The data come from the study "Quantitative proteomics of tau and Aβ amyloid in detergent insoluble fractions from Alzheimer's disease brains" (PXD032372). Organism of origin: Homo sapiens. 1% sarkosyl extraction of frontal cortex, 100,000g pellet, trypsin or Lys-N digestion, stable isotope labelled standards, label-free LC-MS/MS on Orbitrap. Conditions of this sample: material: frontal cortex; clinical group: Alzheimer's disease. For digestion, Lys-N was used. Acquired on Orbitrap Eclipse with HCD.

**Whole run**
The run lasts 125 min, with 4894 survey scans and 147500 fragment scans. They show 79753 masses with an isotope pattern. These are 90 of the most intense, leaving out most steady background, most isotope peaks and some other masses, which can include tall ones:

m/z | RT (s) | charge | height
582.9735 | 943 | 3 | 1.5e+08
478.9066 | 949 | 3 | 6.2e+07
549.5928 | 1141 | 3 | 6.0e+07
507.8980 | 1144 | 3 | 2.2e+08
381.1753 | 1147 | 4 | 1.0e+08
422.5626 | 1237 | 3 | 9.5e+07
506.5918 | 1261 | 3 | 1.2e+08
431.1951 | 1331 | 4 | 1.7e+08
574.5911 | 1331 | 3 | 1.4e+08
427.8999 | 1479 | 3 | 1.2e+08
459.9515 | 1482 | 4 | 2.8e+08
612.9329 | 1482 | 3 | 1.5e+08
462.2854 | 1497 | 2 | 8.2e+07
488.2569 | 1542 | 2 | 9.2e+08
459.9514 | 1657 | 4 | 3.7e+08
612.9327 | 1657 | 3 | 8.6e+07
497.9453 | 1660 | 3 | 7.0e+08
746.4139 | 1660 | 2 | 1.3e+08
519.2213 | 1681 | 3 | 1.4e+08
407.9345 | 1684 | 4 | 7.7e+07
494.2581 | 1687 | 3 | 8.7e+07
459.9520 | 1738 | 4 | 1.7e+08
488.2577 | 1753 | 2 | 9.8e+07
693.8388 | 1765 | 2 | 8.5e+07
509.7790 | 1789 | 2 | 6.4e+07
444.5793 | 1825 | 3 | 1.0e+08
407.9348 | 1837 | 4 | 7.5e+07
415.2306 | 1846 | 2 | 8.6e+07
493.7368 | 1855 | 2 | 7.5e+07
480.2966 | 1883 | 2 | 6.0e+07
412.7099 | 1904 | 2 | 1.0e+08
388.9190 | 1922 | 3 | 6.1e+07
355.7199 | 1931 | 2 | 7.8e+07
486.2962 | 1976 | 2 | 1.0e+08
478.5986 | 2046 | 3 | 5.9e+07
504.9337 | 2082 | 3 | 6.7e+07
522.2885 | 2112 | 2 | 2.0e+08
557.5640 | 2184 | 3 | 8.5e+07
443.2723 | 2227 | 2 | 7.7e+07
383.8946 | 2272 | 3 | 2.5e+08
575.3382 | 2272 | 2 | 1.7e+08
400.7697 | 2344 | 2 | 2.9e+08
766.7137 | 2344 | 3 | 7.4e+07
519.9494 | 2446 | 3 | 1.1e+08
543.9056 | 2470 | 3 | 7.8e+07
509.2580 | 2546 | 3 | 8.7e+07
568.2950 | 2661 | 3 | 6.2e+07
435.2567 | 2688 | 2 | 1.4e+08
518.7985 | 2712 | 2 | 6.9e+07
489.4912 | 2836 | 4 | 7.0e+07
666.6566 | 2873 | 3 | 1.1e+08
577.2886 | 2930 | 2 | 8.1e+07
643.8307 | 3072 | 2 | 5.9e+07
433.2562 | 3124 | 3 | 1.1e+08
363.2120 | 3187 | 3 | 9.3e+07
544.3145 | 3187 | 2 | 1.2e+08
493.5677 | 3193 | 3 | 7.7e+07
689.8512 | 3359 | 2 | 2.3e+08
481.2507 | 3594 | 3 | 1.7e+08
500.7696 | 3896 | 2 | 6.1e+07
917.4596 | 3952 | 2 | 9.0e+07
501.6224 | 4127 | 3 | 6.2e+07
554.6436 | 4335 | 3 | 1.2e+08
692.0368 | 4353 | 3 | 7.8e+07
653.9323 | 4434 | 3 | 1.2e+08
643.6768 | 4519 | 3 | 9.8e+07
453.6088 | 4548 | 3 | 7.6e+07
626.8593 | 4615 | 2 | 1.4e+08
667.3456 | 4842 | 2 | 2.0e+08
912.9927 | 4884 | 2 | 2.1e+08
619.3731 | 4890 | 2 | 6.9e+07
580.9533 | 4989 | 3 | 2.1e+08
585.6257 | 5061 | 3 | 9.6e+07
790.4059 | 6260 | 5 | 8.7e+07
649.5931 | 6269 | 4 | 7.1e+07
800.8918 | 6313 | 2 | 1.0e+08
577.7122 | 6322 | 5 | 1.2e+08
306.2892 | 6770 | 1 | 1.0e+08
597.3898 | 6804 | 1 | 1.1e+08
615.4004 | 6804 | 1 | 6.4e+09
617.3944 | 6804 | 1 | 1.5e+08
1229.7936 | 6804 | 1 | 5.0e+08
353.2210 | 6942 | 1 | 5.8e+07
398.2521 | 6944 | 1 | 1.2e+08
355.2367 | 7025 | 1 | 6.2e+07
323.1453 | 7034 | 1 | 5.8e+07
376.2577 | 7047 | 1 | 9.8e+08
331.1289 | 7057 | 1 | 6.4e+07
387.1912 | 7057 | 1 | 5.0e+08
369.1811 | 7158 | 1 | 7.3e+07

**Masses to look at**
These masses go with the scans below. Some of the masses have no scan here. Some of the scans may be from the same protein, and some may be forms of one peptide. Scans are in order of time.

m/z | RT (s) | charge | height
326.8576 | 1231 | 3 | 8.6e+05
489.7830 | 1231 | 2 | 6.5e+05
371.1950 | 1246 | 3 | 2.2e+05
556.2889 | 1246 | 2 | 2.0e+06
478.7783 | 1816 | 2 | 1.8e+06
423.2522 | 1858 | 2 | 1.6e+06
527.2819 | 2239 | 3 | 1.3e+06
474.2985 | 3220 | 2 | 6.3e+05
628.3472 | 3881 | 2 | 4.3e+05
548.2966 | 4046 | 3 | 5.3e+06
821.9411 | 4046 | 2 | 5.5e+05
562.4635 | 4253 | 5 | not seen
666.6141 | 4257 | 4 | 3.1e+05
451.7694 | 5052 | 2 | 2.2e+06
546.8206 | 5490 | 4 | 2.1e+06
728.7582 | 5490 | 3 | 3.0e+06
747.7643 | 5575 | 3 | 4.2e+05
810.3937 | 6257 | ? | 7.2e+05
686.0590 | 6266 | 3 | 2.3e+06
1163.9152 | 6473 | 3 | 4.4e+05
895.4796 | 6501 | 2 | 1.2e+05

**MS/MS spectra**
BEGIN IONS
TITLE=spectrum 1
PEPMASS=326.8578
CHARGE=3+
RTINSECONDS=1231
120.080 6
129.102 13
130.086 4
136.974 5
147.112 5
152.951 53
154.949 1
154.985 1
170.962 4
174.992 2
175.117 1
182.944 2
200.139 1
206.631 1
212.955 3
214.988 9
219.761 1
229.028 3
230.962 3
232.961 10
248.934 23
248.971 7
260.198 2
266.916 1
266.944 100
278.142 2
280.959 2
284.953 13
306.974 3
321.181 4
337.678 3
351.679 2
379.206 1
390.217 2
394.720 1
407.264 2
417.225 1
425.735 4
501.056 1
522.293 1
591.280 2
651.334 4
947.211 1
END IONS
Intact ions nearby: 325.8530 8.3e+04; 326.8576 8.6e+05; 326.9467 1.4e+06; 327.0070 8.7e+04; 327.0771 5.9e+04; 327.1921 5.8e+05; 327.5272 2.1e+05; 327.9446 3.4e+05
Match: KAKEDFLK
Est. probability: 0.90
Could also be: -
Peak annotations:
immonium F	120.080
y(1)-H2O	129.102
y(1)-NH3	130.086
y(1)	147.112
b(2)	200.139
y(2)	260.198
b(5)-NH3++	278.142
parent-NH3+++	321.181
b(6)-NH3++	351.679
y(6)++	390.217
y(3)	407.264
y(7)-NH3++	417.225
y(7)++	425.735
y(4)	522.293
y(5)	651.334

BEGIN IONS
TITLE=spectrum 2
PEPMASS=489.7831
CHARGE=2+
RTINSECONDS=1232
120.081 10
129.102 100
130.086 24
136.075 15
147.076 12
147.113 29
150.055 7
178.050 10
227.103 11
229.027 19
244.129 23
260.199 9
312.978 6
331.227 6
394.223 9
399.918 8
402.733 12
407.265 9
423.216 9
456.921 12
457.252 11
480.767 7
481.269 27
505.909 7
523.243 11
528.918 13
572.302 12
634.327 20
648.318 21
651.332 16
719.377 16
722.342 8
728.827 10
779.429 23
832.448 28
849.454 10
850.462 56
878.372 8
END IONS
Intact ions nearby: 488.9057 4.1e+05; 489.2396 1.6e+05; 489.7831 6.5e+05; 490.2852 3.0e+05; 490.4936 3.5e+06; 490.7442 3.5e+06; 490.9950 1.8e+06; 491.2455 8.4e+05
Same neutral mass as scan 1, at another charge and at about the same time. Recurring here: scan 1's y(1), y(2), y(3) and y(5).
Match: KAKEDFLK
Est. probability: 0.99
Could also be: -
Peak annotations:
immonium F	120.081
y(1)-H2O	129.102
y(1)-NH3	130.086
y(1)	147.113
y(2)	260.199
y(3)	407.265
parent-NH3++	481.269
b(5)	572.302
y(5)	651.332
b(6)	719.377
y(6)	779.429
b(7)	832.448
y(7)	850.462

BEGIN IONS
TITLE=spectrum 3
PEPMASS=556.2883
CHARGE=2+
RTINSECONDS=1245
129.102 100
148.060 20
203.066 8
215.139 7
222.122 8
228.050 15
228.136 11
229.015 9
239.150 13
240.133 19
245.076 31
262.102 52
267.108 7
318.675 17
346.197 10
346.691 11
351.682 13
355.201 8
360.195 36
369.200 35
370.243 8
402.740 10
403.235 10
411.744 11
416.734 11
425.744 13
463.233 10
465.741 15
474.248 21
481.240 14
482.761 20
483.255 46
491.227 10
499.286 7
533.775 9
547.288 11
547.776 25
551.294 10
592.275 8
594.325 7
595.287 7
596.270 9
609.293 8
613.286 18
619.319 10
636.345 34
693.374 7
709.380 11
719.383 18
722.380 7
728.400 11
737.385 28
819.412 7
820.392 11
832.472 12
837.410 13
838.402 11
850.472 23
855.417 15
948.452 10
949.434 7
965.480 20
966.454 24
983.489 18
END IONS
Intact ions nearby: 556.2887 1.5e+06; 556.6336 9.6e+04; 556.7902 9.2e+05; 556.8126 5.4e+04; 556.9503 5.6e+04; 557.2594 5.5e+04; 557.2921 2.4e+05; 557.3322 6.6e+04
Match: KQIEHTLNE
Est. probability: 0.99
Could also be: -
Peak annotations:
y(1)	148.060
internal-TL	215.139
internal-LN	228.136
b(2)-H2O	239.150
b(2)-NH3	240.133
y(2)-NH3	245.076
y(2)	262.102
internal-EH	267.108
b(5)++	318.675
b(6)-H2O++	360.195
b(6)++	369.200
b(3)	370.243
b(7)-H2O++	416.734
b(7)++	425.744
b(8)-NH3++	474.248
internal-IEHT	481.240
b(8)++	482.761
b(4)	499.286
parent-H2O++	547.288
parent-NH3++	547.776
y(5)-H2O	595.287
y(5)-NH3	596.270
y(5)	613.286
b(5)-NH3	619.319
b(5)	636.345
b(6)-H2O	719.383
b(6)	737.385
b(7)-H2O	832.472
y(7)-H2O	837.410
y(7)-NH3	838.402
b(7)	850.472
y(7)	855.417
y(8)-NH3	966.454
y(8)	983.489

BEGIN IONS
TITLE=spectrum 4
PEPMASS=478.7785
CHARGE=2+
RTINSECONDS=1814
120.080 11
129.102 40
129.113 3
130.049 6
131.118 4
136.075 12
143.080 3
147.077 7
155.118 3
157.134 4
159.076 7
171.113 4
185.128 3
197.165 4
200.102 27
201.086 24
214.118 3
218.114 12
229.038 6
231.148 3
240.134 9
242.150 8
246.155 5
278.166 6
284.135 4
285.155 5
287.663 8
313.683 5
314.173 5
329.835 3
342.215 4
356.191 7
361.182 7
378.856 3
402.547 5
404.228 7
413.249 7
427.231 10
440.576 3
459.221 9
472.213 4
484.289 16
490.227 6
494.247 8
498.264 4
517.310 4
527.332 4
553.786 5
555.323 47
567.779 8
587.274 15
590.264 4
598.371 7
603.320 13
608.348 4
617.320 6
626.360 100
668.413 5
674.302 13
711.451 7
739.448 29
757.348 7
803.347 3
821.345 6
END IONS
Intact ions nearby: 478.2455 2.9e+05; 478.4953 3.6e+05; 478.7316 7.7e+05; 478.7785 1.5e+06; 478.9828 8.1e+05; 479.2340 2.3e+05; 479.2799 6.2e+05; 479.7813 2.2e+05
Match: KAAAAAAALQA
Est. probability: 0.99
Could also be: -
Peak annotations:
internal-AA	143.080
internal-AL-CO	157.134
internal-AL	185.128
y(2)-H2O	200.102
y(2)-NH3	201.086
internal-AAA	214.118
y(2)	218.114
internal-LQ	242.150
b(7)++	278.166
internal-AAAA	285.155
b(8)++	313.683
y(3)-NH3	314.173
b(4)	342.215
b(5)	413.249
b(6)	484.289
a(7)	527.332
b(7)	555.323
a(8)	598.371
b(8)-H2O	608.348
b(8)	626.360
a(9)	711.451
b(9)	739.448
Likely interfering peptide: KQFLSETEKM(+15.99)SPEDRA/4 at m/z 478.73, with y(2) 246.155, y(3) 361.182, b(3) 404.228, y(4) 490.227, b(4) 517.310, y(5) 587.274, y(7) 821.345

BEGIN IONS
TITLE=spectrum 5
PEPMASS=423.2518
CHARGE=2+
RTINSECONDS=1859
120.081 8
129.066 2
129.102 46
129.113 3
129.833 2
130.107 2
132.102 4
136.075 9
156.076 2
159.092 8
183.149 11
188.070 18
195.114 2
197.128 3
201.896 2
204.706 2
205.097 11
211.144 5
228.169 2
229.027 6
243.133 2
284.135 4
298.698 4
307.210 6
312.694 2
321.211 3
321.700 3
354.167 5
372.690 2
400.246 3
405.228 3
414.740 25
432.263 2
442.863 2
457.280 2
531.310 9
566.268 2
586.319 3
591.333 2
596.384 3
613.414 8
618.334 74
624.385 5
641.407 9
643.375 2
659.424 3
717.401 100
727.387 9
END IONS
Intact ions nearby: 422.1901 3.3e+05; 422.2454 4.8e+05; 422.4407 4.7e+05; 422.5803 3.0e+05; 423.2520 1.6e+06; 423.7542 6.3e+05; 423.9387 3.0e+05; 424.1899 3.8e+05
Match: KVSRGLW
Est. probability: 0.80
Could also be: -
Peak annotations:
immonium R	129.113
immonium W	159.092
y(1)	205.097
b(2)-NH3	211.144
b(2)	228.169
b(6)-NH3++	312.694
b(6)++	321.211
parent-NH3++	414.740
a(6)	613.414
y(5)	618.334
b(6)-NH3	624.385
b(6)	641.407
y(6)	717.401

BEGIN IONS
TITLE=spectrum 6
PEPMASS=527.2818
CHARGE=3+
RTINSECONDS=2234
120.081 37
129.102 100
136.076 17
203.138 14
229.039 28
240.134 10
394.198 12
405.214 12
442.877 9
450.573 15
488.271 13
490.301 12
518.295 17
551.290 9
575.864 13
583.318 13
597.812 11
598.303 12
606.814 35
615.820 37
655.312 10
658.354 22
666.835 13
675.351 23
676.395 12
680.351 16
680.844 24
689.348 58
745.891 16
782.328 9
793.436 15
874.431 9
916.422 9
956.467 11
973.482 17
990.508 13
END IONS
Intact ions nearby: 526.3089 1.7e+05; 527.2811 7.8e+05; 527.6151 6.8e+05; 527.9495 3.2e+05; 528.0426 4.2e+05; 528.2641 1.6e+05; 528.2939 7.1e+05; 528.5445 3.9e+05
Match: KKGSEQESVKEFLA
Est. probability: 0.99
Could also be: -
Peak annotations:
immonium F	120.081
b(2)++	129.102
y(2)	203.138
b(7)++	394.198
internal-KEFL	518.295
b(10)++	551.290
b(11)-H2O++	606.814
b(11)++	615.820
b(6)	658.354
b(12)-H2O++	680.351
b(12)-NH3++	680.844
b(12)++	689.348
b(13)++	745.891
y(7)	793.436
b(8)	874.431
b(9)-NH3	956.467
b(9)	973.482

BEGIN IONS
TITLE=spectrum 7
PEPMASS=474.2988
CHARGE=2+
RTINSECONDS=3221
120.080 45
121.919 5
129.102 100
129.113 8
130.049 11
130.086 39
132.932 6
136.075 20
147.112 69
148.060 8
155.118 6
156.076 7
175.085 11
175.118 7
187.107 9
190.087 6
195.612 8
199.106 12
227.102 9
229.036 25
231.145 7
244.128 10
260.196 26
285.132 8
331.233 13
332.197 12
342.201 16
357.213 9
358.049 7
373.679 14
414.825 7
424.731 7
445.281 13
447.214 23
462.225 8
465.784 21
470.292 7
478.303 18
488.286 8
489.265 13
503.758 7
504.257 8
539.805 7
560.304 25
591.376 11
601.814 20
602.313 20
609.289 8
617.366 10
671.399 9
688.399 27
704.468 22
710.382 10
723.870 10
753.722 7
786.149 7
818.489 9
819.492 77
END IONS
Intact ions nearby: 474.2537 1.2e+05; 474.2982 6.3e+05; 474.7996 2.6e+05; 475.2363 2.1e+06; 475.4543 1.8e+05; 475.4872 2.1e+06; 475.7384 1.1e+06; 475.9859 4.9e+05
Match: KDIIFAIK
Est. probability: 0.99
Could also be: -
Peak annotations:
immonium F	120.080
y(1)-H2O	129.102
y(1)-NH3	130.086
y(1)	147.112
b(2)-NH3	227.102
b(2)	244.128
y(2)	260.196
y(3)	331.233
internal-IFA	332.197
internal-DII	342.201
b(3)	357.213
internal-IIFA	445.281
parent-NH3++	465.784
b(4)	470.292
y(4)	478.303
y(5)	591.376
b(5)	617.366
b(6)	688.399
y(6)	704.468
y(7)	819.492

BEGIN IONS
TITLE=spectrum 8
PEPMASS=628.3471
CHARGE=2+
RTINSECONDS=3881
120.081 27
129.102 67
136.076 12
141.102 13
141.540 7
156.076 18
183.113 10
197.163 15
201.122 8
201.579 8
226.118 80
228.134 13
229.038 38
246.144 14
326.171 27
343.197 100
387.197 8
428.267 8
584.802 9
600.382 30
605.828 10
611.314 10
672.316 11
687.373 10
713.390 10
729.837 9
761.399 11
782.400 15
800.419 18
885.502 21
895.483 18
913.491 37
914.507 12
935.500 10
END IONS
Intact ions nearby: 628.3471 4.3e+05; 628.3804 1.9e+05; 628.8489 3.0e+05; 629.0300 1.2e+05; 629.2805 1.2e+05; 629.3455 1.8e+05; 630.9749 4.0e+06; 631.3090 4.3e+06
Match: KILEDNSIPQV
Est. probability: 0.90
Could also be: -
Peak annotations:
y(2)-H2O	228.134
y(2)	246.144
y(3)-NH3	326.171
y(3)	343.197
b(6)	713.390
b(7)-H2O	782.400
b(7)	800.419
a(8)	885.502
b(8)-H2O	895.483
b(8)	913.491

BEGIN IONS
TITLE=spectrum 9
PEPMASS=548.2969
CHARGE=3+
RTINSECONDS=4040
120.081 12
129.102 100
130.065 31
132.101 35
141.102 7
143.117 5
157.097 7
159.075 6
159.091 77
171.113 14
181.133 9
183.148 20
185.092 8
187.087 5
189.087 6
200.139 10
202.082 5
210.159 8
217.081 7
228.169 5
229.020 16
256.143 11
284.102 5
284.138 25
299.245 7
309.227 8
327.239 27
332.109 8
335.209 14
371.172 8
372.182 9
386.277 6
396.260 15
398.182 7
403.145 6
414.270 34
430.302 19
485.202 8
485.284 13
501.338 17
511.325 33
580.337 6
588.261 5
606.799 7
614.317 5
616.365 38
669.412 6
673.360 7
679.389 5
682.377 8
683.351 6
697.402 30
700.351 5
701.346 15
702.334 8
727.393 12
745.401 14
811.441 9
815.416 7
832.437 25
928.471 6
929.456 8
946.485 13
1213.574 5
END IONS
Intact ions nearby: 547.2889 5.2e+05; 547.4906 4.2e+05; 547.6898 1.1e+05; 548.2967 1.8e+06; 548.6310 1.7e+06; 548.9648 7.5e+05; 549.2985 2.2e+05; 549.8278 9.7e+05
Match: KVVSPWNSEDAKGLI
Est. probability: 0.99
Could also be: -
Peak annotations:
y(1)	132.101
internal-GL-CO	143.117
internal-SP-CO	157.097
immonium W	159.091
internal-GL	171.113
internal-SP	185.092
internal-SE-CO	189.087
internal-AK	200.139
internal-NS	202.082
b(2)-H2O	210.159
internal-SE	217.081
b(2)	228.169
internal-PW-CO	256.143
internal-PW	284.138
a(3)	299.245
b(3)-H2O	309.227
b(3)	327.239
internal-SED	332.109
internal-SPW	371.172
a(4)	386.277
b(4)-H2O	396.260
internal-PWN	398.182
internal-SEDA	403.145
b(4)	414.270
y(4)	430.302
y(5)	501.338
b(5)	511.325
y(11)-NH3++	606.799
y(6)	616.365
b(6)-H2O	679.389
b(6)	697.402
y(7)-H2O	727.393
y(7)	745.401
b(7)	811.441
y(8)-NH3	815.416
y(8)	832.437
y(9)-H2O	928.471
y(9)-NH3	929.456
y(9)	946.485
b(11)	1213.574

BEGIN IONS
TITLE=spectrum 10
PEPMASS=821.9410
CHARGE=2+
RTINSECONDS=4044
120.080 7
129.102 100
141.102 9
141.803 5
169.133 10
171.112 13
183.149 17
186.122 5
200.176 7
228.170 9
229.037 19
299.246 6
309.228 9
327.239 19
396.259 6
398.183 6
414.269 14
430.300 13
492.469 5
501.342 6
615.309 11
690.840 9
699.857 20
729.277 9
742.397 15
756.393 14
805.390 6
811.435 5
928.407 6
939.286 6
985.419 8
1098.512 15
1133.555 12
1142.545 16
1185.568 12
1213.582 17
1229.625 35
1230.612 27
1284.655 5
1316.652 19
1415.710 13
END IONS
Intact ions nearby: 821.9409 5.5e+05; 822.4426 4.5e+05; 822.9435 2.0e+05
Same neutral mass as scan 9, at another charge and at about the same time. Shared peaks include scan 9's b(2), b(3), b(4), b(7), b(11), y(4) and y(5).
Match: KVVSPWNSEDAKGLI
Est. probability: 0.99
Could also be: -
Peak annotations:
internal-GL	171.112
internal-KG	186.122
a(2)	200.176
b(2)	228.170
a(3)	299.246
b(3)-H2O	309.228
b(3)	327.239
b(4)-H2O	396.259
internal-PWN	398.183
b(4)	414.269
y(4)	430.300
y(5)	501.342
y(11)++	615.309
b(13)-H2O++	690.840
b(13)++	699.857
internal-PWNSED	729.277
b(14)++	756.393
b(7)	811.435
b(10)	1142.545
b(11)	1213.582
y(11)	1229.625
y(12)	1316.652
y(13)	1415.710

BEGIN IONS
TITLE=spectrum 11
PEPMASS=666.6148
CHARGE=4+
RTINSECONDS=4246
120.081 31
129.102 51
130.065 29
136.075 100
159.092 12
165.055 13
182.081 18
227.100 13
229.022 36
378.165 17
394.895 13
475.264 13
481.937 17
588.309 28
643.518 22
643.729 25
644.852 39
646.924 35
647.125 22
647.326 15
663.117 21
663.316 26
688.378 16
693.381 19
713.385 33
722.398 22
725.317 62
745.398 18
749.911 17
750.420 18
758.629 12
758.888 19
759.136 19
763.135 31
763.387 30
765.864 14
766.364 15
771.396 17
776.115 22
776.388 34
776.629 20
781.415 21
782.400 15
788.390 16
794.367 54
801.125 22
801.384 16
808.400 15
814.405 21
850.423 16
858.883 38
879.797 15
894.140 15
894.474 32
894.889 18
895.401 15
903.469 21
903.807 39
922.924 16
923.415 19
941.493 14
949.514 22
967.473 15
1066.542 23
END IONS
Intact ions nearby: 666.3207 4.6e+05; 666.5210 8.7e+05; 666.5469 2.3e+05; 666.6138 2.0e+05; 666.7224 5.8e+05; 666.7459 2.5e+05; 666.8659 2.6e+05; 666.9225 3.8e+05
Match: KGHRIEEVPELPLVVEDKVEGYK
Est. probability: 0.90
Could also be: -
Peak annotations:
y(1)-H2O	129.102
immonium Y	136.075
b(8)++	475.264
b(10)++	588.309
b(11)++	644.852
y(12)++	688.378
b(12)++	693.381
b(8)	949.514
y(8)	967.473
y(9)	1066.542

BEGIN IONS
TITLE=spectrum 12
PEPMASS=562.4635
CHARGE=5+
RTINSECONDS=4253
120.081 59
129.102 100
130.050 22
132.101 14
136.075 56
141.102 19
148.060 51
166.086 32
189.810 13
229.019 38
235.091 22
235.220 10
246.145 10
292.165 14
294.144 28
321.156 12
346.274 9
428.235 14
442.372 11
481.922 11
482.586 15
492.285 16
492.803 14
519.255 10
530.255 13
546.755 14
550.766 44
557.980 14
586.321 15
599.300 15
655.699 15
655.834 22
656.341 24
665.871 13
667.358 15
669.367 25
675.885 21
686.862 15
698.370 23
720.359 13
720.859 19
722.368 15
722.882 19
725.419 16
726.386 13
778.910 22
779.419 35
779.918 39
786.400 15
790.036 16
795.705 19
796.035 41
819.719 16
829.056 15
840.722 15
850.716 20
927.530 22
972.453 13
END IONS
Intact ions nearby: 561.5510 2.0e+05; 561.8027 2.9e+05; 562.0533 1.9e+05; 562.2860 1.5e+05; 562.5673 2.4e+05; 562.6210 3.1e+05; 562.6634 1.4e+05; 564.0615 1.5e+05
Match: unassigned

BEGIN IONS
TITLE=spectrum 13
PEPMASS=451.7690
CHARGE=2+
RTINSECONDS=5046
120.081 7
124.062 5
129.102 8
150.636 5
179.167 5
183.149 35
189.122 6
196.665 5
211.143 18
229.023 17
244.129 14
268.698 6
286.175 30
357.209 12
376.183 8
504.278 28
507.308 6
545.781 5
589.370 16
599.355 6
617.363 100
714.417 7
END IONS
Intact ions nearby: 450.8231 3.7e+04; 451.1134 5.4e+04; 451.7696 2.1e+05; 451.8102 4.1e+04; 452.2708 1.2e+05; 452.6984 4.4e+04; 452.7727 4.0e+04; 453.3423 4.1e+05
Match: KDFLIPIG
Est. probability: 0.99
Could also be: -
Peak annotations:
immonium F	120.081
internal-IP-CO	183.149
y(2)	189.122
internal-IP	211.143
b(2)	244.129
y(3)	286.175
internal-DFL	376.183
b(4)	504.278
a(5)	589.370
b(5)-H2O	599.355
b(5)	617.363
b(6)	714.417

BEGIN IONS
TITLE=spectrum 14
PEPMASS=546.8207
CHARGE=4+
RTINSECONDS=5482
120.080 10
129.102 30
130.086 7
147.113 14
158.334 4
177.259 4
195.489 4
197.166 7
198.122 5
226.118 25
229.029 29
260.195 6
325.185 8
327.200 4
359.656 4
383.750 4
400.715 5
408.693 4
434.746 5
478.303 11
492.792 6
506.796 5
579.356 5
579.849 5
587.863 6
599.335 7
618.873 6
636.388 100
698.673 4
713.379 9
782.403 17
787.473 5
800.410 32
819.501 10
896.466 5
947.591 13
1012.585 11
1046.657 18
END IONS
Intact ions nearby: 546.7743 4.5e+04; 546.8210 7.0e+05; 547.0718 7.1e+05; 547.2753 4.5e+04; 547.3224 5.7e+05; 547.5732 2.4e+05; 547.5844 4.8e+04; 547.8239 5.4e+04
Relative to scan 7, this peptide measures about 1236.67 Da heavier. Shared peaks include that scan's y(1), y(2), y(4) and y(7).
Match: KILEDNSIPQVKDIIFAIK
Est. probability: 0.99
Could also be: -
Peak annotations:
immonium F	120.080
y(1)-H2O	129.102
y(1)-NH3	130.086
y(1)	147.113
internal-PQ-CO	198.122
internal-PQ	226.118
y(2)	260.195
internal-PQV	325.185
b(7)++	400.715
y(4)	478.303
y(10)-NH3++	579.356
y(10)++	587.863
b(5)	599.335
y(11)++	636.388
b(6)	713.379
b(7)-H2O	782.403
b(7)	800.410
y(7)	819.501
b(8)-NH3	896.466
y(8)	947.591
y(9)	1046.657

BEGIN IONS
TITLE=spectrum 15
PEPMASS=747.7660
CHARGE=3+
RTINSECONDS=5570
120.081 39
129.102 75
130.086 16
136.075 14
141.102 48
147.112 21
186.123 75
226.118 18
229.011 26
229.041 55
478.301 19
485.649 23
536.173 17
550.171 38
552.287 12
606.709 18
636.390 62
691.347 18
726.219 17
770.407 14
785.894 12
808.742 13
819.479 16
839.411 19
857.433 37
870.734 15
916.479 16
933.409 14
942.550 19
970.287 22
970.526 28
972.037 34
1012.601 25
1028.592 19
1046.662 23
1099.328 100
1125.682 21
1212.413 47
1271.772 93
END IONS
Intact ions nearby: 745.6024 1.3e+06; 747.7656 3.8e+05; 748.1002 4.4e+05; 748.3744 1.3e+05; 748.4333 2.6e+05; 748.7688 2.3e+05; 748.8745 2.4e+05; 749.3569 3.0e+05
Match: (+57.02)-KILEDNSIPQVKDIIFAIK
Est. probability: 0.30
Could also be: K(+57.02)ILEDNSIPQVKDIIFAIK (0.10)
The fragments leave the site open.
Peak annotations (top candidate):
immonium F	120.081
y(1)-H2O	129.102
y(1)-NH3	130.086
b(2)-H2O++	141.102
y(1)	147.112
b(1)	186.123
internal-PQ	226.118
y(4)	478.301
y(11)++	636.390
b(6)	770.407
b(7)-H2O	839.411
b(7)	857.433
b(8)	970.526
y(17)++	972.037
y(18)++	1028.592
y(9)	1046.662
y(11)	1271.772

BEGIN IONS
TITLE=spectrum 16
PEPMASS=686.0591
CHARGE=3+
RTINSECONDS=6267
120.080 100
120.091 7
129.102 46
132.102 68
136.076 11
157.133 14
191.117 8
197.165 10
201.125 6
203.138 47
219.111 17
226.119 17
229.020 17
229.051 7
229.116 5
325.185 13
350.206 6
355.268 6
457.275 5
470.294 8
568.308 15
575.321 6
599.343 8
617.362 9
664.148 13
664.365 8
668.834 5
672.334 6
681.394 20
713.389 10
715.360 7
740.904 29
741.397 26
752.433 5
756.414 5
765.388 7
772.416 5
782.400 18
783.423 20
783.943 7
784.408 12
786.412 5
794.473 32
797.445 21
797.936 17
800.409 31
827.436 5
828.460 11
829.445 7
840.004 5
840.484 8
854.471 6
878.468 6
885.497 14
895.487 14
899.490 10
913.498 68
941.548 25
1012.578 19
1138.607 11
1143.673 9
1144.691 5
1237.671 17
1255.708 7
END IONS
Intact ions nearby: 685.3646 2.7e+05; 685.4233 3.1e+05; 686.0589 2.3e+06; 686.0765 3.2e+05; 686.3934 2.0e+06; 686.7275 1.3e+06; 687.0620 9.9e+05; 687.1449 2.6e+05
Compared with scan 14, the neutral mass is about 128.10 Da lighter. The peaks in common include that scan's b(5), b(6) and b(7). Shifted by that mass: scan 14's y(2) to 132.102 (y(1) here), y(4) to 350.206 (y(3) here).
Match: KILEDNSIPQVKDIIFAI
Est. probability: 0.99
Could also be: -
Peak annotations:
immonium F	120.080
y(1)	132.102
internal-FA-CO	191.117
y(2)	203.138
internal-FA	219.111
internal-PQ	226.119
internal-DI	229.116
internal-PQV	325.185
y(3)	350.206
b(3)	355.268
internal-KDII	470.294
internal-PQVKD	568.308
b(5)	599.343
internal-PQVKDI	681.394
b(6)	713.389
b(13)++	740.904
a(7)	772.416
b(7)-H2O	782.400
b(14)++	797.445
b(7)	800.409
a(8)	885.497
b(8)-H2O	895.487
y(16)-NH3++	899.490
b(8)	913.498
b(10)	1138.607
y(10)	1143.673
b(11)	1237.671

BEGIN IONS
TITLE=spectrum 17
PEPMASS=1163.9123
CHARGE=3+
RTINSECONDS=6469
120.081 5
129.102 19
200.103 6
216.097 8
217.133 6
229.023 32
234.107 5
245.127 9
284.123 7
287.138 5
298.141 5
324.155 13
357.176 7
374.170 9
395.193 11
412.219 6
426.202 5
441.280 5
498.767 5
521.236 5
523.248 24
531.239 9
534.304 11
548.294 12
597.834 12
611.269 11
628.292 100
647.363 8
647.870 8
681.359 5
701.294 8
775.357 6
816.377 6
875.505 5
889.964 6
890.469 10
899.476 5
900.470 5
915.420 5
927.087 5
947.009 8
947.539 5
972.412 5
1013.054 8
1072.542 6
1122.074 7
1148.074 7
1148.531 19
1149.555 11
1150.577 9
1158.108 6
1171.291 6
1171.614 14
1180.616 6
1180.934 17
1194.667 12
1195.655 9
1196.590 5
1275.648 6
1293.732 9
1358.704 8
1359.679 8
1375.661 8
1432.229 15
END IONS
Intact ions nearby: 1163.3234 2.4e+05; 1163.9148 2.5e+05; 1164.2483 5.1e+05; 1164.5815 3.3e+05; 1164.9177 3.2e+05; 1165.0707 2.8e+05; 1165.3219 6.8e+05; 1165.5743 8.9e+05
Match: KSAIRDNNPVVVLENELMYGVPFEFPPEAQS
Est. probability: 0.90
Could also be: -
Peak annotations:
immonium F	120.081
y(2)-H2O	216.097
y(2)	234.107
y(3)-H2O	287.138
internal-PEA	298.141
internal-PPE	324.155
internal-LEN	357.176
internal-ELM	374.170
internal-PPEA	395.193
b(9)++	498.767
internal-PFEF	521.236
internal-PPEAQ	523.248
y(5)	531.239
b(10)++	548.294
b(11)++	597.834
y(6)-NH3	611.269
y(6)	628.292
b(12)++	647.363
b(12)++ isotope	647.870
y(7)	775.357
b(16)++	889.964
b(16)++ isotope	890.469
b(8)	899.476
b(20)++	1122.074
y(10)	1148.531
b(21)++	1171.614
b(11)	1194.667
b(12)	1293.732

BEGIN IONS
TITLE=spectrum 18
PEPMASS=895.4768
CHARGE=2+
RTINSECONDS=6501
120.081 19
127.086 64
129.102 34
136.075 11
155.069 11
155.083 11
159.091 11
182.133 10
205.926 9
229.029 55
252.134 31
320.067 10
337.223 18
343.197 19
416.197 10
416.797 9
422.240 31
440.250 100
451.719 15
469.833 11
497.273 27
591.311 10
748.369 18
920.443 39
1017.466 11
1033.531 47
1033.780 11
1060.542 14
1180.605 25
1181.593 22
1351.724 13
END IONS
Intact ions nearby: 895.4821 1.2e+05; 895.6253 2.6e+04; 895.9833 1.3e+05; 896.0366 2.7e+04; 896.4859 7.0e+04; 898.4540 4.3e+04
Match: (+57.02)-PPPQGDVTALFLGPPGLG
Est. probability: 0.85
Could also be: -
Peak annotations:
immonium F	120.081
a(1)	127.086
b(1)	155.083
b(2)	252.134
y(4)	343.197
y(5)	440.250
y(6)	497.273
b(7)	748.369
b(9)	920.443
b(10)	1033.531
b(11)	1180.605

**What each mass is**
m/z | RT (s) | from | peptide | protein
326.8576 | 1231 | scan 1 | KAKEDFLK | PRKACA (or a close relative)
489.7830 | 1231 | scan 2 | KAKEDFLK | PRKACA (or a close relative)
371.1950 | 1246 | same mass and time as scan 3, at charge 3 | KQIEHTLNE | PRKACA (or a close relative)
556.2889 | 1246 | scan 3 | KQIEHTLNE | PRKACA (or a close relative)
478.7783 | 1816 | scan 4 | KAAAAAAALQA | RPL4
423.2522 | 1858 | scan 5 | KVSRGLW (uncertain) | PDHB, if the peptide is right
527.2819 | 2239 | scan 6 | KKGSEQESVKEFLA | PRKACA
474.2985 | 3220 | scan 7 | KDIIFAIK | PDHB
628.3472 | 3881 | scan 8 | KILEDNSIPQV | PDHB
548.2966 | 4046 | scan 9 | KVVSPWNSEDAKGLI | PDHB
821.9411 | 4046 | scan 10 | KVVSPWNSEDAKGLI | PDHB
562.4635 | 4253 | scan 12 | no label | -
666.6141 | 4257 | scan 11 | KGHRIEEVPELPLVVEDKVEGYK | RPL4
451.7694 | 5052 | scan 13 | KDFLIPIG | PDHB
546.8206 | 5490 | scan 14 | KILEDNSIPQVKDIIFAIK | PDHB
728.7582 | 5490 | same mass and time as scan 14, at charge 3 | KILEDNSIPQVKDIIFAIK | PDHB
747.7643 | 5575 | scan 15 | (+57.02)-KILEDNSIPQVKDIIFAIK (only a guess) | PDHB, if the peptide is right
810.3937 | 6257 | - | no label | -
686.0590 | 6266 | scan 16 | KILEDNSIPQVKDIIFAI | PDHB
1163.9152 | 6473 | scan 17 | KSAIRDNNPVVVLENELMYGVPFEFPPEAQS | PDHB
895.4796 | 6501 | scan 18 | (+57.02)-PPPQGDVTALFLGPPGLG | IRGQ

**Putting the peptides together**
- Scans 1, 2, 3 and 6: 3 peptides of cAMP-dependent protein kinase catalytic subunit alpha (PRKACA, P17612). These scans cover residues 8-29 and 84-92 of its 351 residues. 2 of the peptides could also come from a close relative.
- Scans 4 and 11: 2 peptides of Large ribosomal subunit protein uL4 (RPL4, P36578). These scans cover residues 140-162 and 353-363 of its 427 residues.
- Scans 7, 8, 9, 10, 13, 14, 16 and 17: 7 peptides of Pyruvate dehydrogenase E1 component subunit beta, mitochondrial (PDHB, P11177). These scans cover residues 173-226 and 336-354 of its 359 residues. Scans 5 and 15 may belong here too.